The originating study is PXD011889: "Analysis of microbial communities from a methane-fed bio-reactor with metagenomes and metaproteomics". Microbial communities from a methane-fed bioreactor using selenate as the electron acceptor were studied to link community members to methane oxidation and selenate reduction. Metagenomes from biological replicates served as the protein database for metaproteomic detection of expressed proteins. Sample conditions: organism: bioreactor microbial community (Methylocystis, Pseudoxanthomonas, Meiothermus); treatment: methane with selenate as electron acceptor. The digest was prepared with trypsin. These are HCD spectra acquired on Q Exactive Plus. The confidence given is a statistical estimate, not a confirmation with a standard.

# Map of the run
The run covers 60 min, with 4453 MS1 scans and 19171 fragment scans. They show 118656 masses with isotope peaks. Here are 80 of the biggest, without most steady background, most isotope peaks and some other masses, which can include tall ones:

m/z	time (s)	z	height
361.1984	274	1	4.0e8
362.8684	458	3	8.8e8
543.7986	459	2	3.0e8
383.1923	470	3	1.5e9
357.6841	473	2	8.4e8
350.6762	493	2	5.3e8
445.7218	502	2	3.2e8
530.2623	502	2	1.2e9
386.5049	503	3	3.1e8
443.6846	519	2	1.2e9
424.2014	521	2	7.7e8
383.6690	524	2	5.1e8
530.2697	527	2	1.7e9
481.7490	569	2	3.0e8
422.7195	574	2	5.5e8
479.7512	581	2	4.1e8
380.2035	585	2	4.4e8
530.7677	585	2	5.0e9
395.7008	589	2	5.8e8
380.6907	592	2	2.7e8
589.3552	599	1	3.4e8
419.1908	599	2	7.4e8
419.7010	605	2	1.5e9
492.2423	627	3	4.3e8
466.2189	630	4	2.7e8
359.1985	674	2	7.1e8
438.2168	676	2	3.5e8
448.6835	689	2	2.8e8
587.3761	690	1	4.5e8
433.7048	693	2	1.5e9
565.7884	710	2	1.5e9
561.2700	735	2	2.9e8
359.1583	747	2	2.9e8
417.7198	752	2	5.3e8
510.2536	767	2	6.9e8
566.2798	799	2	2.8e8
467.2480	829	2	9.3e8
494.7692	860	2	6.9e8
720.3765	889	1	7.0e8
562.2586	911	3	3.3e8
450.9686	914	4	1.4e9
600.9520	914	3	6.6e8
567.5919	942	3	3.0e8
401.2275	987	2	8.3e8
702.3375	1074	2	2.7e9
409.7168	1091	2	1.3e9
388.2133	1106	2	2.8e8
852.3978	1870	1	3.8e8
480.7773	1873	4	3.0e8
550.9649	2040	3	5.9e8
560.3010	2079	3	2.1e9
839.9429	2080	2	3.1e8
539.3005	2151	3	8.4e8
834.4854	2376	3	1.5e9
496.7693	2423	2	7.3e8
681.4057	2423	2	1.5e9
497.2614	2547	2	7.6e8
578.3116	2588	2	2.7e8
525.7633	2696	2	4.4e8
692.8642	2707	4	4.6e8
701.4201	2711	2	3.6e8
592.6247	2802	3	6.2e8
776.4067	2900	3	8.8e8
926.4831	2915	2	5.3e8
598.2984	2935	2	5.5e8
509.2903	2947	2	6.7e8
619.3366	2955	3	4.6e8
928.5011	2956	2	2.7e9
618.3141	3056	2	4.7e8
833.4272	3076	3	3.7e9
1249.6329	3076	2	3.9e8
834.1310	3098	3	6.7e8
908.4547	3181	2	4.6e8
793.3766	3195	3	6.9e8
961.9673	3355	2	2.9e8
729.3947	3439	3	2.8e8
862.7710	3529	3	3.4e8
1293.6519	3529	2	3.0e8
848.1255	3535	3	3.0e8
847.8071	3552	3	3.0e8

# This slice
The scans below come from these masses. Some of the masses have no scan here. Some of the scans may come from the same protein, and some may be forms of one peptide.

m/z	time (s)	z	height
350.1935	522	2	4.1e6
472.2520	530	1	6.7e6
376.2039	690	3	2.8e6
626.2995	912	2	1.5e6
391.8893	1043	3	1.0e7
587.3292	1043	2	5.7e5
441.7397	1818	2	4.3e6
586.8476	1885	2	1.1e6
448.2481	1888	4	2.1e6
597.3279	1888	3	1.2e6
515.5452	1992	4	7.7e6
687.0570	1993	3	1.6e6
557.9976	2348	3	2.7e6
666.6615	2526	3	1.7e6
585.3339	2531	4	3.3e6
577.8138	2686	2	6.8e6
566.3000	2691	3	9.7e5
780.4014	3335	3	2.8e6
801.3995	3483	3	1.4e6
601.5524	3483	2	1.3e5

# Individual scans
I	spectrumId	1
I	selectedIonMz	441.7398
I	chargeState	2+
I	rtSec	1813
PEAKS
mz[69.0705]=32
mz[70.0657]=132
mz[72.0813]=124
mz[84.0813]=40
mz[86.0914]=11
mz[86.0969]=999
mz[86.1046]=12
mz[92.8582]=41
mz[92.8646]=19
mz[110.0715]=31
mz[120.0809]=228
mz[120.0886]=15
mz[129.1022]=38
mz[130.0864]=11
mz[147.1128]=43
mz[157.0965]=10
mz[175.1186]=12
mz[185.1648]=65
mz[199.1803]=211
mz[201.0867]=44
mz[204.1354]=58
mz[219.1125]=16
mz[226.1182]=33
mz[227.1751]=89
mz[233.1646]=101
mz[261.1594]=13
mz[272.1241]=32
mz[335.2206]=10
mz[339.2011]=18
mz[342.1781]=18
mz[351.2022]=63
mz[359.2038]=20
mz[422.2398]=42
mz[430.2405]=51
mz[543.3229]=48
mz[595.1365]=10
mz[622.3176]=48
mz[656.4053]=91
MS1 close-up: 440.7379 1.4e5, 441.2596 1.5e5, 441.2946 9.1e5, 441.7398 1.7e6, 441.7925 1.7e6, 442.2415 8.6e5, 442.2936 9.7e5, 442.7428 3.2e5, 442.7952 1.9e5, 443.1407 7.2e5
Leading candidate: IFAEAFGK
Confidence in the match: likely, 80%
Peak assignments: 147.11 y1+, 204.14 y2+, 351.20 y3+, 422.24 y4+, 622.32 y6+, 261.16 b2+, 129.10 y1-H2O+, 130.09 y1-NH3+, 233.16 a2+, 201.09 internal AE, 219.11 internal FA, 272.12 internal AEA, 84.08 Imm-K-NH3, 86.10 Imm-L/I, 120.08 Imm-F

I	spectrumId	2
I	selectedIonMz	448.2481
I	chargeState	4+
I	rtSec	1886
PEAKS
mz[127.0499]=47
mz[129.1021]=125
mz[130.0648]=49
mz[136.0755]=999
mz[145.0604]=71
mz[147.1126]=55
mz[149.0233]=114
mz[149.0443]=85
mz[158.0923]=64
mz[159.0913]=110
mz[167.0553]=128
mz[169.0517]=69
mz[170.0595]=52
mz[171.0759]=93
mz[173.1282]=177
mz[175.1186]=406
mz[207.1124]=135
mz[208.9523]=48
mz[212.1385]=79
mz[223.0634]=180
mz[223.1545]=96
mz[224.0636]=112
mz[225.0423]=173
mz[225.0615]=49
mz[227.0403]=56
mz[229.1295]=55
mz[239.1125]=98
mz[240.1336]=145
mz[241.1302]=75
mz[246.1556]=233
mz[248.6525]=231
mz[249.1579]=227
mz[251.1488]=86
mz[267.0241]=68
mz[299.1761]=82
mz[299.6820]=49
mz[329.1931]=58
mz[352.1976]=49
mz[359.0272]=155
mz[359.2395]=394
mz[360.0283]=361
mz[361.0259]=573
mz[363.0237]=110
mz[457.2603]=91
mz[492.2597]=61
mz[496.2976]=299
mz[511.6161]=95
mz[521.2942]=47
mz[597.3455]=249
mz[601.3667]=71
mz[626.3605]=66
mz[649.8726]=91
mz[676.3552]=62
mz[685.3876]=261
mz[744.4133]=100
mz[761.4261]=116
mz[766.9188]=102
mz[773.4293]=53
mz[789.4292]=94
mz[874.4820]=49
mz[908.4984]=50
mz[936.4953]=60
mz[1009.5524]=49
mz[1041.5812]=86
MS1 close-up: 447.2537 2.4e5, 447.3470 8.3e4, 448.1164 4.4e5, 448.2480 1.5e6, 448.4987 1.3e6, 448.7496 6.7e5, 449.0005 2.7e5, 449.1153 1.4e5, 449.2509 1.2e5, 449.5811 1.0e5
Leading candidate: GSLYATRPSLFTHIAR
Confidence in the match: confident, 99%
Peak assignments: 175.12 y1+, 246.16 y2+, 359.24 y3+, 496.30 y4+, 248.65 y4++, 597.35 y5+, 299.18 y5++, 744.41 y6+, 1041.58 y9+, 521.29 y9++, 649.87 y11++, 685.39 y12++, 457.26 y12+++, 766.92 y13++, 511.62 y13+++, 145.06 b2+, 158.09 y1-NH3+, 229.13 y2-NH3+, 127.05 b2-H2O+, 240.13 b3-H2O+, 223.15 internal HI-CO, 239.11 internal TH, 251.15 internal HI, 329.19 internal ATR, 352.20 internal THI, 136.08 Imm-Y

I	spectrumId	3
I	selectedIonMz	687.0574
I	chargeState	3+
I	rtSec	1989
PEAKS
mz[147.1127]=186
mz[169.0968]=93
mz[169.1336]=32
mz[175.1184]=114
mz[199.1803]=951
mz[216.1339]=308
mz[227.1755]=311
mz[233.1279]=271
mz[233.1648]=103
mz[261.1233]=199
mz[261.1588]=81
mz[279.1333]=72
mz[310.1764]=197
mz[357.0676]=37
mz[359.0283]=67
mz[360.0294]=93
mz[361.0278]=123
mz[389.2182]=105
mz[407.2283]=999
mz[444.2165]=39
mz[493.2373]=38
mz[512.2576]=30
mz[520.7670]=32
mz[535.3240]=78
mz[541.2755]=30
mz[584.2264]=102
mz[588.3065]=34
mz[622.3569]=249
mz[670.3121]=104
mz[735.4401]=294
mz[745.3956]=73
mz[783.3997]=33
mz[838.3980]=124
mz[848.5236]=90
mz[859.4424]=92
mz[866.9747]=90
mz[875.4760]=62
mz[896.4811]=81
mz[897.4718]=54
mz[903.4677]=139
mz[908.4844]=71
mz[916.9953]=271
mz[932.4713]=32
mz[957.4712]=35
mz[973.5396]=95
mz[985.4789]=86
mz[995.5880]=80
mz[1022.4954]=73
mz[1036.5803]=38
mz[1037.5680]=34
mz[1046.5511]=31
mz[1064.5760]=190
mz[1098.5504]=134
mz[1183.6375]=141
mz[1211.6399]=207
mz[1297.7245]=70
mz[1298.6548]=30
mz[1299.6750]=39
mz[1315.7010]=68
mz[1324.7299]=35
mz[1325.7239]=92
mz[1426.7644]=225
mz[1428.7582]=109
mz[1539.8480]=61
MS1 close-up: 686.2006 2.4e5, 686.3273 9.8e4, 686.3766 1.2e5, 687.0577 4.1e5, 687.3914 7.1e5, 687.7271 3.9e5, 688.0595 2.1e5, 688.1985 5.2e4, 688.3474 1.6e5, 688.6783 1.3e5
Leading candidate: LLTGERPEPAFLISKPYK
Confidence in the match: confident, 99%
Peak assignments: 147.11 y1+, 310.18 y2+, 407.23 y3+, 535.32 y4+, 622.36 y5+, 735.44 y6+, 848.52 y7+, 995.59 y8+, 917.00 y16++, 973.54 y17++, 227.18 b2+, 896.48 b8+, 1064.58 b10+, 1211.64 b11+, 1324.73 b12+, 389.22 y3-H2O+, 908.48 y16-NH3++, 199.18 a2+, 1036.58 a10+, 169.10 internal PA, 216.13 internal SK, 233.13 internal PY-CO, 233.16 internal FL-CO, 261.12 internal PY, 261.16 internal FL, 444.22 internal TGER

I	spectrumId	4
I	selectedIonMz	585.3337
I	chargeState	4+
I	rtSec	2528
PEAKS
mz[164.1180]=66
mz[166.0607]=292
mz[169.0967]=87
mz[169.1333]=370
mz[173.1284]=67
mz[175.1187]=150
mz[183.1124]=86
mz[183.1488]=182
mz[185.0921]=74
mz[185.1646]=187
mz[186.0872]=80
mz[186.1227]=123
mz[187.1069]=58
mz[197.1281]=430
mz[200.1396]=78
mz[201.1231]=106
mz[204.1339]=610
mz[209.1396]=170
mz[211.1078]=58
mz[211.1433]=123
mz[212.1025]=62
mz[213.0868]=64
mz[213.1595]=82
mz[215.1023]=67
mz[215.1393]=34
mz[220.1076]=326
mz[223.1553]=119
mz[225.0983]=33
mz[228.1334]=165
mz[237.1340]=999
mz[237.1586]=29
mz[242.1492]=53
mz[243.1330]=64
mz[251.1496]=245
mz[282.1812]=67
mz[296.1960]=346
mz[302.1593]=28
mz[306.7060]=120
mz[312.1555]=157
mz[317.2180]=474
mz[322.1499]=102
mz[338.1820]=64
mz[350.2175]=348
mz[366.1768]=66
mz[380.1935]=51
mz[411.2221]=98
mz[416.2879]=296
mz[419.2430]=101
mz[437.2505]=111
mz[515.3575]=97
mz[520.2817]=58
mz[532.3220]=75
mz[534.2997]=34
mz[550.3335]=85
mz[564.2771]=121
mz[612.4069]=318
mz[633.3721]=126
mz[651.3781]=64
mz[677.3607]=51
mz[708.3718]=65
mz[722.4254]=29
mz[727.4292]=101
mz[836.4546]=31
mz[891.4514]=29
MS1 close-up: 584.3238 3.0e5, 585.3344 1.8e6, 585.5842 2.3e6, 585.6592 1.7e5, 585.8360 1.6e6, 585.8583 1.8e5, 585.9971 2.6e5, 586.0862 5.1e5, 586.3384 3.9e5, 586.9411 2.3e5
Leading candidate: VHLSLTANPSHLEIVDPVVLGK
Confidence in the match: confident, 99%
Peak assignments: 204.13 y2+, 317.22 y3+, 416.29 y4+, 515.36 y5+, 612.41 y6+, 306.71 y6++, 727.43 y7+, 237.13 b2+, 350.22 b3+, 437.25 b4+, 550.33 b5+, 651.38 b6+, 722.43 b7+, 836.45 b8+, 186.12 y2-H2O+, 187.11 y2-NH3+, 419.24 b4-H2O+, 532.32 b5-H2O+, 633.37 b6-H2O+, 209.14 a2+, 169.13 internal PV-CO, 173.13 internal LS-CO, 183.11 internal LS-H2O, 185.09 internal PS, 185.16 internal IV-CO, 186.09 internal AN, 197.13 internal PV, 201.12 internal LS, 212.10 internal NP, 213.09 internal DP, 213.16 internal IV, 215.10 internal VD, 215.14 internal LT, 223.16 internal HL-CO, 225.10 internal SH, 243.13 internal LE, 251.15 internal HL, 296.20 internal PVV, 312.16 internal VDP, 322.15 internal PSH, 338.18 internal HLS, 380.19 internal HLE, 411.22 internal VDPV, 564.28 internal PSHLE, 677.36 internal PSHLEI

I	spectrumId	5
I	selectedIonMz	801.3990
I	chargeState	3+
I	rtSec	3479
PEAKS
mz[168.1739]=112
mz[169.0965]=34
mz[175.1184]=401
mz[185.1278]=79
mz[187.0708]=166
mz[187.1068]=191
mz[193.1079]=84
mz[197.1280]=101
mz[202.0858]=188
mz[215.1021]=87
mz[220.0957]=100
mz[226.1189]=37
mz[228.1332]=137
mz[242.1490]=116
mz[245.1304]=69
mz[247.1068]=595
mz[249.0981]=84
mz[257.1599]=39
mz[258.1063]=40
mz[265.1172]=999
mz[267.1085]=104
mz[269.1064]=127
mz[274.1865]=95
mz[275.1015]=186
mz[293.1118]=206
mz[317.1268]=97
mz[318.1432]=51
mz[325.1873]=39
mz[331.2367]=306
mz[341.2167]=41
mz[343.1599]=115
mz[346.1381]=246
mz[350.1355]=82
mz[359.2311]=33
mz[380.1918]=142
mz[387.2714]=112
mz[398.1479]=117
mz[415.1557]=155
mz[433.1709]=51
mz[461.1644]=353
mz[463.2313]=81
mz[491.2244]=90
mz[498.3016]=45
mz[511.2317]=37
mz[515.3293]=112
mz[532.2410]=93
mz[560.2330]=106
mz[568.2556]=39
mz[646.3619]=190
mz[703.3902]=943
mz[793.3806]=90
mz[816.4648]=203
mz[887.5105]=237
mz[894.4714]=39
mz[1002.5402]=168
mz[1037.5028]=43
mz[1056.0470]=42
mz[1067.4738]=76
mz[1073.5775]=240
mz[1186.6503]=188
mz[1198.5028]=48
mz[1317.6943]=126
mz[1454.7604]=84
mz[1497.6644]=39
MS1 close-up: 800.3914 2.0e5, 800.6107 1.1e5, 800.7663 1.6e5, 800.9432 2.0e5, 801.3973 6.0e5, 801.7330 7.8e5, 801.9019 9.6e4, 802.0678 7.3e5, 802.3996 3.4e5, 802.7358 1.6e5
Leading candidate: EYADVQLEHMLADALGMQLVR
Confidence in the match: confident, 99%
Peak assignments: 175.12 y1+, 274.19 y2+, 387.27 y3+, 515.33 y4+, 646.36 y5+, 703.39 y6+, 816.46 y7+, 887.51 y8+, 1002.54 y9+, 1073.58 y10+, 1186.65 y11+, 1317.69 y12+, 1454.76 y13+, 293.11 b2+, 257.16 y2-NH3+, 498.30 y4-NH3+, 275.10 b2-H2O+, 346.14 b3-H2O+, 461.16 b4-H2O+, 560.23 b5-H2O+, 1067.47 b9-H2O+, 1198.50 b10-H2O+, 1497.66 b13-H2O+, 265.12 a2+, 185.13 internal LA, 187.07 internal AD, 187.11 internal DV-CO, 215.10 internal DV, 228.13 internal VQ, 242.15 internal QL, 245.13 internal ML, 249.10 internal EH-H2O, 258.11 internal ADA, 267.11 internal EH, 269.11 internal HM, 317.13 internal GMQ, 341.22 internal VQL, 343.16 internal DVQ, 350.14 internal YAD, 380.19 internal LEH, 398.15 internal EHM, 511.23 internal LEHM

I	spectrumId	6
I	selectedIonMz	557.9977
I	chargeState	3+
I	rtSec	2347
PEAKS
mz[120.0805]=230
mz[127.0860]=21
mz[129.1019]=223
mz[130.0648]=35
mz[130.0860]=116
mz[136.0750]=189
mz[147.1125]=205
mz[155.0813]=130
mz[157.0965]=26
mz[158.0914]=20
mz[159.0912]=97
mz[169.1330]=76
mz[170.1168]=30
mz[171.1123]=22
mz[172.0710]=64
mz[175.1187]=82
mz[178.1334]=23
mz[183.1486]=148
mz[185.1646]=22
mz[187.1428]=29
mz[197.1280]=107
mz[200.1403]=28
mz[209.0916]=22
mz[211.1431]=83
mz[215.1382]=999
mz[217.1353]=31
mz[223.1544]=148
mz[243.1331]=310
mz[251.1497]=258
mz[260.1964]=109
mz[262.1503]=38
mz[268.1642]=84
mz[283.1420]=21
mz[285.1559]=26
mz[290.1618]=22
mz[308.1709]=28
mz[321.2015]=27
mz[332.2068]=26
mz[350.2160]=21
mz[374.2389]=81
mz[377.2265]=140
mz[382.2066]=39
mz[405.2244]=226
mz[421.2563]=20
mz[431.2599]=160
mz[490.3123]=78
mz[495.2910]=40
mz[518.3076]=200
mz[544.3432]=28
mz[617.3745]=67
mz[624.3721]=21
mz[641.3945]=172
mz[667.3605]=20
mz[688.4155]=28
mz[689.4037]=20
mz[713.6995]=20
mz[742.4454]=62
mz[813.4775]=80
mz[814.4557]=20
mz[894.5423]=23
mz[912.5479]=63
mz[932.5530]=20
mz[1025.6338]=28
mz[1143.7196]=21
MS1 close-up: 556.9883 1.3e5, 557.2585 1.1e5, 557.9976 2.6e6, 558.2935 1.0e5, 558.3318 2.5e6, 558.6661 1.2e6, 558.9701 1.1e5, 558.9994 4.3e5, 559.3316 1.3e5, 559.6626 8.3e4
Leading candidate: IEPGLHLVATPIGNLK
Confidence in the match: confident, 99%
Peak assignments: 147.11 y1+, 260.20 y2+, 374.24 y3+, 431.26 y4+, 544.34 y5+, 641.39 y6+, 321.20 y6++, 742.45 y7+, 813.48 y8+, 912.55 y9+, 1025.63 y10+, 243.13 b2+, 129.10 y1-H2O+, 130.09 y1-NH3+, 624.37 y6-NH3+, 894.54 y9-H2O+, 215.14 a2+, 127.09 internal PG-CO, 155.08 internal PG, 171.11 internal GL, 172.07 internal GN, 183.15 internal PI-CO, 211.14 internal PI, 223.15 internal LH-CO, 251.15 internal LH, 268.16 internal PGL, 285.16 internal IGN, 308.17 internal GLH, 350.22 internal HLV, 382.21 internal PIGN, 405.22 internal PGLH, 421.26 internal GLHL, 495.29 internal PIGNL, 518.31 internal PGLHL, 617.37 internal PGLHLV

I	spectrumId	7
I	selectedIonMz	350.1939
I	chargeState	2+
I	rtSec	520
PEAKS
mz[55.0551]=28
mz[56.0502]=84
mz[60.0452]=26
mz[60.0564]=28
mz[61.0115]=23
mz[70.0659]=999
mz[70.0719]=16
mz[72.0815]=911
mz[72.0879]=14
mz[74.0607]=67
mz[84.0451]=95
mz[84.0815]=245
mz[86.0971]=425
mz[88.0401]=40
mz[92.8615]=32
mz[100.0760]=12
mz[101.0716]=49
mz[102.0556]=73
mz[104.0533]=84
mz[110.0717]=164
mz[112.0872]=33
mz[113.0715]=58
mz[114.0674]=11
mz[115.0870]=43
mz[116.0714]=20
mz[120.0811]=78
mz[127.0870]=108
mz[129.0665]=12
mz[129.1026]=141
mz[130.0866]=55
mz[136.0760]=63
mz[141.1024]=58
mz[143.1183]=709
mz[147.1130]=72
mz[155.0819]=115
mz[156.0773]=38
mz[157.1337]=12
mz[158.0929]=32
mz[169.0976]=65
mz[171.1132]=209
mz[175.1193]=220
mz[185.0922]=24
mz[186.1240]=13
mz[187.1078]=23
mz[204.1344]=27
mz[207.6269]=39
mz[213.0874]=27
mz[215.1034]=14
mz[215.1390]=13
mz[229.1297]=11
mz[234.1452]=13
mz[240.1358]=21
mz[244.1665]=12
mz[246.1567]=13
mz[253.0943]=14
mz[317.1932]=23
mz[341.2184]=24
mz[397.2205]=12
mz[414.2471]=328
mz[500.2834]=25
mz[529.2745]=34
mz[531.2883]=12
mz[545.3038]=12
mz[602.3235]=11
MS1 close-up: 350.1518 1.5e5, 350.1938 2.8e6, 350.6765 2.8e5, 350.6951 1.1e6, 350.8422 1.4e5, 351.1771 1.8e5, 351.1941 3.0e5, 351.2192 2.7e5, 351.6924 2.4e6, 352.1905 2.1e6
Leading candidate: no reliable match

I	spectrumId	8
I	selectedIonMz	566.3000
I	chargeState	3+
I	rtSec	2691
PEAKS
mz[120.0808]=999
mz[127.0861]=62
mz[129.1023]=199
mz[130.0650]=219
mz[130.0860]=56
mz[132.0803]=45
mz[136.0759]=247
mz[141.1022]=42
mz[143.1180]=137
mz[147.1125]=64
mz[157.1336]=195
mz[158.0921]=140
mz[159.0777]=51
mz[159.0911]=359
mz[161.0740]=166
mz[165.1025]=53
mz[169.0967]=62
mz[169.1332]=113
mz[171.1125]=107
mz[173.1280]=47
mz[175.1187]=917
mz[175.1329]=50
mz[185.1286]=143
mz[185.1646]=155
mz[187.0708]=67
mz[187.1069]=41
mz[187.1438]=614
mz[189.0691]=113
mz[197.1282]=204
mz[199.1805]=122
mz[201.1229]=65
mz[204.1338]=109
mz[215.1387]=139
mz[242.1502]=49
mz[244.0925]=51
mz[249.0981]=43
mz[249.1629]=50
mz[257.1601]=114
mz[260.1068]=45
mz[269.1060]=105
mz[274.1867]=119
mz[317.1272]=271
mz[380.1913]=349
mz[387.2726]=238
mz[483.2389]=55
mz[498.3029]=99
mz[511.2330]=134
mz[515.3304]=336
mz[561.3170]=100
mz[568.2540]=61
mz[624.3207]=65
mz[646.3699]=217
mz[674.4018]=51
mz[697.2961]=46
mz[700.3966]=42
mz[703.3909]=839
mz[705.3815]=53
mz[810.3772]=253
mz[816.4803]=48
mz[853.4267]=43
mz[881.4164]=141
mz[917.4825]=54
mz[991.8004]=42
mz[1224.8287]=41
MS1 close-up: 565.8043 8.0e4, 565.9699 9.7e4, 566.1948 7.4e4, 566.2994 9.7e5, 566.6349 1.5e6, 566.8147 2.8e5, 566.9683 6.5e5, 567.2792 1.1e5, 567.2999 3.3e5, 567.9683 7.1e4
Relative to scan 5, this peptide measures about 705.30 Da lighter. The peaks in common include scan 5's y1+, y2+, y3+, y4+, y5+, y6+ and y7+.
Leading candidate: LEHMLADALGMQLVR
Confidence in the match: confident, 99%
Peak assignments: 175.12 y1+, 274.19 y2+, 387.27 y3+, 515.33 y4+, 646.37 y5+, 703.39 y6+, 816.48 y7+, 380.19 b3+, 511.23 b4+, 624.32 b5+, 810.38 b7+, 881.42 b8+, 158.09 y1-NH3+, 257.16 y2-NH3+, 498.30 y4-NH3+, 215.14 a2+, 483.24 a4+, 853.43 a8+, 143.12 internal LG-CO, 157.13 internal LA-CO, 159.08 internal AD-CO, 161.07 internal GM-CO, 171.11 internal LG, 185.13 internal LA, 187.07 internal AD, 189.07 internal GM, 242.15 internal QL, 260.11 internal MQ, 269.11 internal HM, 317.13 internal GMQ

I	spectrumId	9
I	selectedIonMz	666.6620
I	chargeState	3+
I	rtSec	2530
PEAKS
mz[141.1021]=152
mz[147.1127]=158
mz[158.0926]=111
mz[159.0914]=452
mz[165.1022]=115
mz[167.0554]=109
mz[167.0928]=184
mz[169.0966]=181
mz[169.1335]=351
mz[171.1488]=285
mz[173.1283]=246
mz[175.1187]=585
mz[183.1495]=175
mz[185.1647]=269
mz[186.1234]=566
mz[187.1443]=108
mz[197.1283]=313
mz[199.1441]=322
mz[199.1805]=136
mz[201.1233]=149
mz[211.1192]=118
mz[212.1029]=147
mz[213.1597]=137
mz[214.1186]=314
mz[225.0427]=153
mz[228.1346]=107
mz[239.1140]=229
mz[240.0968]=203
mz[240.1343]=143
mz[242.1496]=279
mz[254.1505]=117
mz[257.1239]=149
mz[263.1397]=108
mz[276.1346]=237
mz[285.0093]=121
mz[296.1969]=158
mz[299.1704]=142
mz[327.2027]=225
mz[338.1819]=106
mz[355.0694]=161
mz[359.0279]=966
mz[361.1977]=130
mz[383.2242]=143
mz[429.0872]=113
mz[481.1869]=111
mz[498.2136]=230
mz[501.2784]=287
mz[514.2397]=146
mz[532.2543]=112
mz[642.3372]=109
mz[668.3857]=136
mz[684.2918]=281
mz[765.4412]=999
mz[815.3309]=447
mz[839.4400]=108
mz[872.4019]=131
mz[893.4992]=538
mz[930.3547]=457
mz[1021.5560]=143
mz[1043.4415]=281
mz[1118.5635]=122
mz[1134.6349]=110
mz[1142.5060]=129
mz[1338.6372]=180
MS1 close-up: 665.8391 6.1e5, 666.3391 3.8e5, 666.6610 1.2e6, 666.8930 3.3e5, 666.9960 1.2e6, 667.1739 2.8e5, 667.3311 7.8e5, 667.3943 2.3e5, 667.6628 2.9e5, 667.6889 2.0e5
Leading candidate: QQFQKPVVIDMWC[Carbamidomethyl]YR
Confidence in the match: confident, 99%
Peak assignments: 175.12 y1+, 338.18 y2+, 498.21 y3+, 684.29 y4+, 815.33 y5+, 930.35 y6+, 1043.44 y7+, 1142.51 y8+, 1338.64 y10+, 257.12 b2+, 532.25 b4+, 158.09 y1-NH3+, 481.19 y3-NH3+, 239.11 b2-H2O+, 240.10 b2-NH3+, 514.24 b4-H2O+, 642.34 b5-H2O+, 839.44 b7-NH3+, 296.20 internal PVV, 501.28 internal FQKP, 159.09 Imm-W

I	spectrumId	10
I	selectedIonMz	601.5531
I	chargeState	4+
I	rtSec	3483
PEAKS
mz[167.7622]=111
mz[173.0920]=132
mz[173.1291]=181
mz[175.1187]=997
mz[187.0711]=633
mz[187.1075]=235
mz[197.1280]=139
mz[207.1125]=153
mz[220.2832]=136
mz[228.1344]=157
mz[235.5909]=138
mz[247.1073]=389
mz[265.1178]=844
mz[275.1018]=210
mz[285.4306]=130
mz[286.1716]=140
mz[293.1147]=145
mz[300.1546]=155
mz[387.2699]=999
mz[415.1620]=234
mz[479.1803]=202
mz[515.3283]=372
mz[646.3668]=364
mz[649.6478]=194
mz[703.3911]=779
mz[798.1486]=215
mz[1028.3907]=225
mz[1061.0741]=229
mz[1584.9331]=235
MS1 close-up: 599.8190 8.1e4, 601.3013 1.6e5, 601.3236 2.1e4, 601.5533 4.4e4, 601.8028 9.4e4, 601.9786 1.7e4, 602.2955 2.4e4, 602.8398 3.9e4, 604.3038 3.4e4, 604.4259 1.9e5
Leading candidate: EYADVQLEHMLADALGMQLVR with an M+1 precursor
Confidence in the match: probable, 90%
Peak assignments: 175.12 y1+, 387.27 y3+, 515.33 y4+, 646.37 y5+, 703.39 y6+, 293.11 b2+, 479.18 b4+, 275.10 b2-H2O+, 265.12 a2+, 187.07 internal AD, 228.13 internal VQ, 300.15 internal LAD

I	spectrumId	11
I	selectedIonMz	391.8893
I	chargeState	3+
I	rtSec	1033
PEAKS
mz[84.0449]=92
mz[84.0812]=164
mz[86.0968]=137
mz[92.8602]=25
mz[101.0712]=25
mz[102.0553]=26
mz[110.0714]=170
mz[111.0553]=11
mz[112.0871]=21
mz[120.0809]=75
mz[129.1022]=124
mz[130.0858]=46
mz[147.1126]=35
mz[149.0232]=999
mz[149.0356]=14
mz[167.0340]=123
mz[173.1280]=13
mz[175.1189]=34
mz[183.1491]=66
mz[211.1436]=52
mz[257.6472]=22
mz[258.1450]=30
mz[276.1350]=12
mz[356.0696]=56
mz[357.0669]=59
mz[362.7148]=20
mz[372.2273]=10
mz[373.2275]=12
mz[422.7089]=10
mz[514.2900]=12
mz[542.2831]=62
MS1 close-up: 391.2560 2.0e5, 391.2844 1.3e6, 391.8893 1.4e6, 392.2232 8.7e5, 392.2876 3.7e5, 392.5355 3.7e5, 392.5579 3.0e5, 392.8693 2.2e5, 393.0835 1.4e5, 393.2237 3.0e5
Leading candidate: RFTHPLFQK
Confidence in the match: probable, 90%
Peak assignments: 147.11 y1+, 542.28 b4+, 129.10 y1-H2O+, 130.09 y1-NH3+, 258.15 y2-NH3+, 514.29 a4+, 84.04 Imm-Q-NH3, 84.08 Imm-K-NH3, 86.10 Imm-L/I, 101.07 Imm-Q, 110.07 Imm-H, 112.09 Imm-R-NH3, 120.08 Imm-F

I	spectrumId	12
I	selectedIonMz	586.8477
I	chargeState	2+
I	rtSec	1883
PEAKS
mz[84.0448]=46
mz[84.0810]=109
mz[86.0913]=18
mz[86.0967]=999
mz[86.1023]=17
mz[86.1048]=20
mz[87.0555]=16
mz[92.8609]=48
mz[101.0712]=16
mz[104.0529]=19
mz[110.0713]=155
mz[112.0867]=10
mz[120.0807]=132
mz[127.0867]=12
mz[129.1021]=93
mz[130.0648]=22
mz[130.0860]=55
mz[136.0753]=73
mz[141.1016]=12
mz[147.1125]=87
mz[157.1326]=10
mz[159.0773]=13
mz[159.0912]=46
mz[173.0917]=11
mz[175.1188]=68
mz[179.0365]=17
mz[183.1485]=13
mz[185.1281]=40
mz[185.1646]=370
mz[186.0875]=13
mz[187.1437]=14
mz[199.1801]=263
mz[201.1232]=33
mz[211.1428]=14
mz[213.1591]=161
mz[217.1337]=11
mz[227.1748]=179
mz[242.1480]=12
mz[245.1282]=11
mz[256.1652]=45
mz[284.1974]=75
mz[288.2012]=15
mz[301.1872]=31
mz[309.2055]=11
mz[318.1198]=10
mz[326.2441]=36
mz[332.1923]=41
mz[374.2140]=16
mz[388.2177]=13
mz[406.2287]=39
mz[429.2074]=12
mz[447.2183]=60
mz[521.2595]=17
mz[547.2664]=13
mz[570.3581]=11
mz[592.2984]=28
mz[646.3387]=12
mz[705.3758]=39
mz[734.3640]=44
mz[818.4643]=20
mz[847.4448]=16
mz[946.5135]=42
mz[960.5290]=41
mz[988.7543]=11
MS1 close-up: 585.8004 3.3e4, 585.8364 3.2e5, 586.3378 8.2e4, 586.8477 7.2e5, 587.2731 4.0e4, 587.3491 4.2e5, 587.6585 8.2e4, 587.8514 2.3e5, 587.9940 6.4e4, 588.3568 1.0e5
Leading candidate: IIVISSIN[Deamidated]GQK
Confidence in the match: confident, 98%
Peak assignments: 147.11 y1+, 332.19 y3+, 447.22 y4+, 734.36 y7+, 847.44 y8+, 946.51 y9+, 227.17 b2+, 326.24 b3+, 129.10 y1-H2O+, 130.09 y1-NH3+, 429.21 y4-H2O+, 199.18 a2+, 185.16 internal IV-CO, 186.09 internal GQ, 201.12 internal IS, 213.16 internal IV, 84.04 Imm-Q-NH3, 84.08 Imm-K-NH3, 86.10 Imm-L/I, 101.07 Imm-Q

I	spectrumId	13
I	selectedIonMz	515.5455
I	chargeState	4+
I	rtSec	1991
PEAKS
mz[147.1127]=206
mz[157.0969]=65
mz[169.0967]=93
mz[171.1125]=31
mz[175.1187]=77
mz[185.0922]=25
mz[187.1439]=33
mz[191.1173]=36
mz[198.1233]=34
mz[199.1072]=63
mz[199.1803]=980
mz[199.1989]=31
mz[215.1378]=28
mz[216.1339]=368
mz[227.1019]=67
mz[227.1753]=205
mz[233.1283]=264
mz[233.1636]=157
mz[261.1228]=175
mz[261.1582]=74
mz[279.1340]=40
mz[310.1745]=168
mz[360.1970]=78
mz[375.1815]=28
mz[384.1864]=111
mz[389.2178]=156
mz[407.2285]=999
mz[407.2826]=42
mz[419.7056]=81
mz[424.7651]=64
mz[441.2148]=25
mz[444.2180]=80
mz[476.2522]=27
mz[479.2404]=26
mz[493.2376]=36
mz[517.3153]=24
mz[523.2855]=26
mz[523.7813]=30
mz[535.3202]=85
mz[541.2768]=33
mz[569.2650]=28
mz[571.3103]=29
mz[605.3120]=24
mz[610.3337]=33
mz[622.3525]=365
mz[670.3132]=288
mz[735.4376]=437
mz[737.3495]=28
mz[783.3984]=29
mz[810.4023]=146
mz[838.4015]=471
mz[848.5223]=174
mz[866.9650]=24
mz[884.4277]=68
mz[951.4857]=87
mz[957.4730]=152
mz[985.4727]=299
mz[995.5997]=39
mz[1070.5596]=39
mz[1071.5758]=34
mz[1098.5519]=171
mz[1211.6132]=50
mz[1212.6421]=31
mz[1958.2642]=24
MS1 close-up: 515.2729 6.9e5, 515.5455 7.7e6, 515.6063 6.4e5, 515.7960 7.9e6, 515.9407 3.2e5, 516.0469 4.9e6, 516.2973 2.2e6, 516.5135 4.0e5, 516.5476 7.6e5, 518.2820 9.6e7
Same neutral mass as scan 3, at another charge and at about the same time. The peaks in common include scan 3's y1+, y2+, y3+, y4+, y5+, y6+, y7+ and y8+.
Leading candidate: LLTGERPEPAFLISKPYK
Confidence in the match: confident, 99%
Peak assignments: 147.11 y1+, 310.17 y2+, 407.23 y3+, 535.32 y4+, 622.35 y5+, 735.44 y6+, 848.52 y7+, 424.77 y7++, 995.60 y8+, 227.18 b2+, 389.22 y3-H2O+, 517.32 y4-H2O+, 523.78 b10-H2O++, 199.18 a2+, 169.10 internal PA, 187.14 internal LT-CO, 198.12 internal SK-H2O, 199.11 internal PE-CO, 215.14 internal LT, 216.13 internal SK, 227.10 internal PE, 233.13 internal PY-CO, 233.16 internal FL-CO, 261.12 internal PY, 261.16 internal FL, 444.22 internal TGER, 476.25 internal SKPY

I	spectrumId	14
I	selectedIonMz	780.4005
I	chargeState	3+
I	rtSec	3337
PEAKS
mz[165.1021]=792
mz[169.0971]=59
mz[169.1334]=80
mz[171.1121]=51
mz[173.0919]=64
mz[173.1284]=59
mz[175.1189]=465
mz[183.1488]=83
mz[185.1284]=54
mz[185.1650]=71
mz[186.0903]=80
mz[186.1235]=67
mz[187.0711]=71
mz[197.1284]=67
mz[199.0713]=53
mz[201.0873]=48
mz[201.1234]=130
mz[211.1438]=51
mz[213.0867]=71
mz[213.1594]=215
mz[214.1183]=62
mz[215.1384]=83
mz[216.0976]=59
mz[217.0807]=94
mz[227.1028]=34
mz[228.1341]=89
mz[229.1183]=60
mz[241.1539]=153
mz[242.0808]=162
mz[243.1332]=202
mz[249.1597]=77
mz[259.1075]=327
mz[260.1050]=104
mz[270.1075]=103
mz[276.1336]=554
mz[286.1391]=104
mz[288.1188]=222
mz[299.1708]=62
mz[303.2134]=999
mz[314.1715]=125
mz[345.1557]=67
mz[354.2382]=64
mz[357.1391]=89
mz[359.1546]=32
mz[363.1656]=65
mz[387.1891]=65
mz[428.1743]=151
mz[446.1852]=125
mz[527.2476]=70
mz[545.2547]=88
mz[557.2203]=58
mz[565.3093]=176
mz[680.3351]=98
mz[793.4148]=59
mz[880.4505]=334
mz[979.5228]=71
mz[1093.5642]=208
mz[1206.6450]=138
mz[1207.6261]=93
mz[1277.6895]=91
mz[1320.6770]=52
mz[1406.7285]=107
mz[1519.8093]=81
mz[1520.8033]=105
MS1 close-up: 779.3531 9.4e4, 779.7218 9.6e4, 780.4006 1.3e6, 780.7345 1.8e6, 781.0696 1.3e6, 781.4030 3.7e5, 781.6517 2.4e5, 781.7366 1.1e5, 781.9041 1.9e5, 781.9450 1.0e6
Leading candidate: FQSATDAVLEAINVSIDFDKR
Confidence in the match: confident, 99%
Peak assignments: 175.12 y1+, 303.21 y2+, 565.31 y4+, 680.34 y5+, 793.41 y6+, 880.45 y7+, 979.52 y8+, 1093.56 y9+, 1206.65 y10+, 1277.69 y11+, 1406.73 y12+, 1519.81 y13+, 276.13 b2+, 363.17 b3+, 259.11 b2-NH3+, 345.16 b3-H2O+, 171.11 internal AV, 173.09 internal AT, 173.13 internal SI-CO, 185.13 internal AI, 185.17 internal VL-CO, 186.12 internal NV-CO, 187.07 internal DA, 199.07 internal TD-H2O, 201.09 internal EA, 201.12 internal SI, 213.16 internal VL, 214.12 internal NV, 215.14 internal LE-CO, 216.10 internal QS, 217.08 internal TD, 228.13 internal IN, 229.12 internal ID, 243.13 internal LE, 270.11 internal ATD-H2O, 286.14 internal DAV, 288.12 internal ATD, 299.17 internal AIN, 314.17 internal LEA, 359.15 internal ATDA, 387.19 internal TDAV, 1520.80 y13+ isotope

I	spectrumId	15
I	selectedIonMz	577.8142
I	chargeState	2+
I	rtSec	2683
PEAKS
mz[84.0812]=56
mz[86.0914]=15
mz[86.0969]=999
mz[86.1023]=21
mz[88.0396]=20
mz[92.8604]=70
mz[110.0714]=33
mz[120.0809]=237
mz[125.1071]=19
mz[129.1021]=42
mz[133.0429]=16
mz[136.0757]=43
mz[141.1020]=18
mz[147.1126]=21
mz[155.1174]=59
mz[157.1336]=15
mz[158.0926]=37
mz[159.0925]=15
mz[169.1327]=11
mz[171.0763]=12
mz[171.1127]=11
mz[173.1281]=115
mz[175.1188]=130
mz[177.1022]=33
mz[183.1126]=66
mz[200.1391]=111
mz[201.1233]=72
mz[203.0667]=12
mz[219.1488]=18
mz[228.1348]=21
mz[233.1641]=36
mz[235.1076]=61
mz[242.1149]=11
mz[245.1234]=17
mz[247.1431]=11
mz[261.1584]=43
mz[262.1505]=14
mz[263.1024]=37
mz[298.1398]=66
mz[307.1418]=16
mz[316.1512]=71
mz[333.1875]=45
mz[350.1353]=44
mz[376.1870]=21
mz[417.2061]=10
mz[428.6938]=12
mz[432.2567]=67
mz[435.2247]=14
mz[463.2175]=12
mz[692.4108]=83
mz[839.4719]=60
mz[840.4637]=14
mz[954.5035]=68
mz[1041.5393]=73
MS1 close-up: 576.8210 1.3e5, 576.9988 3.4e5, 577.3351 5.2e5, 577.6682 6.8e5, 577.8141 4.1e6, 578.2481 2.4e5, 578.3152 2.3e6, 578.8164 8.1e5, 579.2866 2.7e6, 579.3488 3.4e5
Leading candidate: LSDFLFVASR
Confidence in the match: confident, 99%
Peak assignments: 175.12 y1+, 262.15 y2+, 333.19 y3+, 432.26 y4+, 692.41 y6+, 839.47 y7+, 954.50 y8+, 1041.54 y9+, 201.12 b2+, 316.15 b3+, 463.22 b4+, 158.09 y1-NH3+, 245.12 y2-NH3+, 183.11 b2-H2O+, 298.14 b3-H2O+, 173.13 a2+, 435.22 a4+, 171.11 internal VA, 203.07 internal SD, 219.15 internal FV-CO, 233.16 internal FL-CO, 235.11 internal DF-CO, 247.14 internal FV, 261.16 internal FL, 263.10 internal DF, 350.14 internal SDF, 376.19 internal DFL, 86.10 Imm-L/I, 88.04 Imm-D, 120.08 Imm-F

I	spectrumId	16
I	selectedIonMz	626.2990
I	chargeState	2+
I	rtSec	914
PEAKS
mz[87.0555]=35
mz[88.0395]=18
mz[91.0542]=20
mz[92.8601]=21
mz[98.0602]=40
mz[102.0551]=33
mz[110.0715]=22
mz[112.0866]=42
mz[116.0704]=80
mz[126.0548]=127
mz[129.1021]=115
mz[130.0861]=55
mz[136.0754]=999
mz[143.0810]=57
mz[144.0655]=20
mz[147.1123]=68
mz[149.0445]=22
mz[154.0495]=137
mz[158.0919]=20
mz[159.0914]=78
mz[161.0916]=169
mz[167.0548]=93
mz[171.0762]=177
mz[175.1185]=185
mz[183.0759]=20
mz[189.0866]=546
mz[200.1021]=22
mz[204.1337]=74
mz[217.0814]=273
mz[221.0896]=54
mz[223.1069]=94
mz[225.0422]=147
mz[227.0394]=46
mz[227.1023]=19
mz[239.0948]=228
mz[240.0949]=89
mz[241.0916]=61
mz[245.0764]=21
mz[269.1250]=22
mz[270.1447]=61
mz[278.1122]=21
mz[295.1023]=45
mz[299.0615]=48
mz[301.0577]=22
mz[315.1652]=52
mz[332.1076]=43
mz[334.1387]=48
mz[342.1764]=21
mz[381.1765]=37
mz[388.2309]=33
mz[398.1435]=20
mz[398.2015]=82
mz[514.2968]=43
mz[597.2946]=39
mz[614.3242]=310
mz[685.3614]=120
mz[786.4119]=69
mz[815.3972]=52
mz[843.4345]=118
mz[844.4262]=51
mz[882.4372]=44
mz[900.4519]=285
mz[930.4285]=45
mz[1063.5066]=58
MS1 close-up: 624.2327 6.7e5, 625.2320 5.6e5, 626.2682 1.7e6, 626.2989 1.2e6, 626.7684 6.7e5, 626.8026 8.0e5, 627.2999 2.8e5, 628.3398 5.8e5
Leading candidate: unknown

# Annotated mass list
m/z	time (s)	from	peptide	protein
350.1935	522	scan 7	not assigned	-
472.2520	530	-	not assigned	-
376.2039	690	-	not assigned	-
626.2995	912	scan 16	not assigned	-
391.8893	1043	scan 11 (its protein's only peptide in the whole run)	RFTHPLFQK	rpsQ (rests on one peptide)
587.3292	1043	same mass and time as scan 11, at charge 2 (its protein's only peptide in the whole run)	RFTHPLFQK	rpsQ (rests on one peptide)
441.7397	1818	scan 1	IFAEAFGK (uncertain)	Protein HflC (A0A9W6GV47), if the peptide is right
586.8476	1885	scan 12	IIVISSIN[Deamidated]GQK	phbB
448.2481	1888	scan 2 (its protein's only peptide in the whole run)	GSLYATRPSLFTHIAR	Quinone oxidoreductase (A0ABX6EKC2) (rests on one peptide)
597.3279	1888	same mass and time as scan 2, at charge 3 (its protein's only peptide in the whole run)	GSLYATRPSLFTHIAR	Quinone oxidoreductase (A0ABX6EKC2) (rests on one peptide)
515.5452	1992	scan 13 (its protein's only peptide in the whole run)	LLTGERPEPAFLISKPYK	Response regulator (A0A9W6GR09) (rests on one peptide)
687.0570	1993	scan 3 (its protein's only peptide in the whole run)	LLTGERPEPAFLISKPYK	Response regulator (A0A9W6GR09) (rests on one peptide)
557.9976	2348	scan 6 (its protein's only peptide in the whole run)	IEPGLHLVATPIGNLK	rsmI (rests on one peptide)
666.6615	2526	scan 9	QQFQKPVVIDMWC[Carbamidomethyl]YR	sucA
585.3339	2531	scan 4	VHLSLTANPSHLEIVDPVVLGK	sucA
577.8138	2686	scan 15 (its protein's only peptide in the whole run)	LSDFLFVASR	Corrinoid adenosyltransferase (A0A9W6LQP5) (rests on one peptide)
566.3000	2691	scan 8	LEHMLADALGMQLVR	leuB2
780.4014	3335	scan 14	FQSATDAVLEAINVSIDFDKR	argH
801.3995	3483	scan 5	EYADVQLEHMLADALGMQLVR	leuB2
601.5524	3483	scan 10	EYADVQLEHMLADALGMQLVR with an M+1 precursor	leuB2

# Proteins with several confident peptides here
- Scans 4 and 9: 2 peptides of 2-oxoglutarate dehydrogenase E1 component (sucA, A0A9W6GR90, Methylocystis echinoides). These scans cover residues 357-378 and 485-499 of its 994 residues.
- Scans 5, 8 and 10: 2 peptides of 3-isopropylmalate dehydrogenase (leuB2, A0A9W6LQL4, Methylocystis echinoides). These scans cover residues 214-234 of its 369 residues.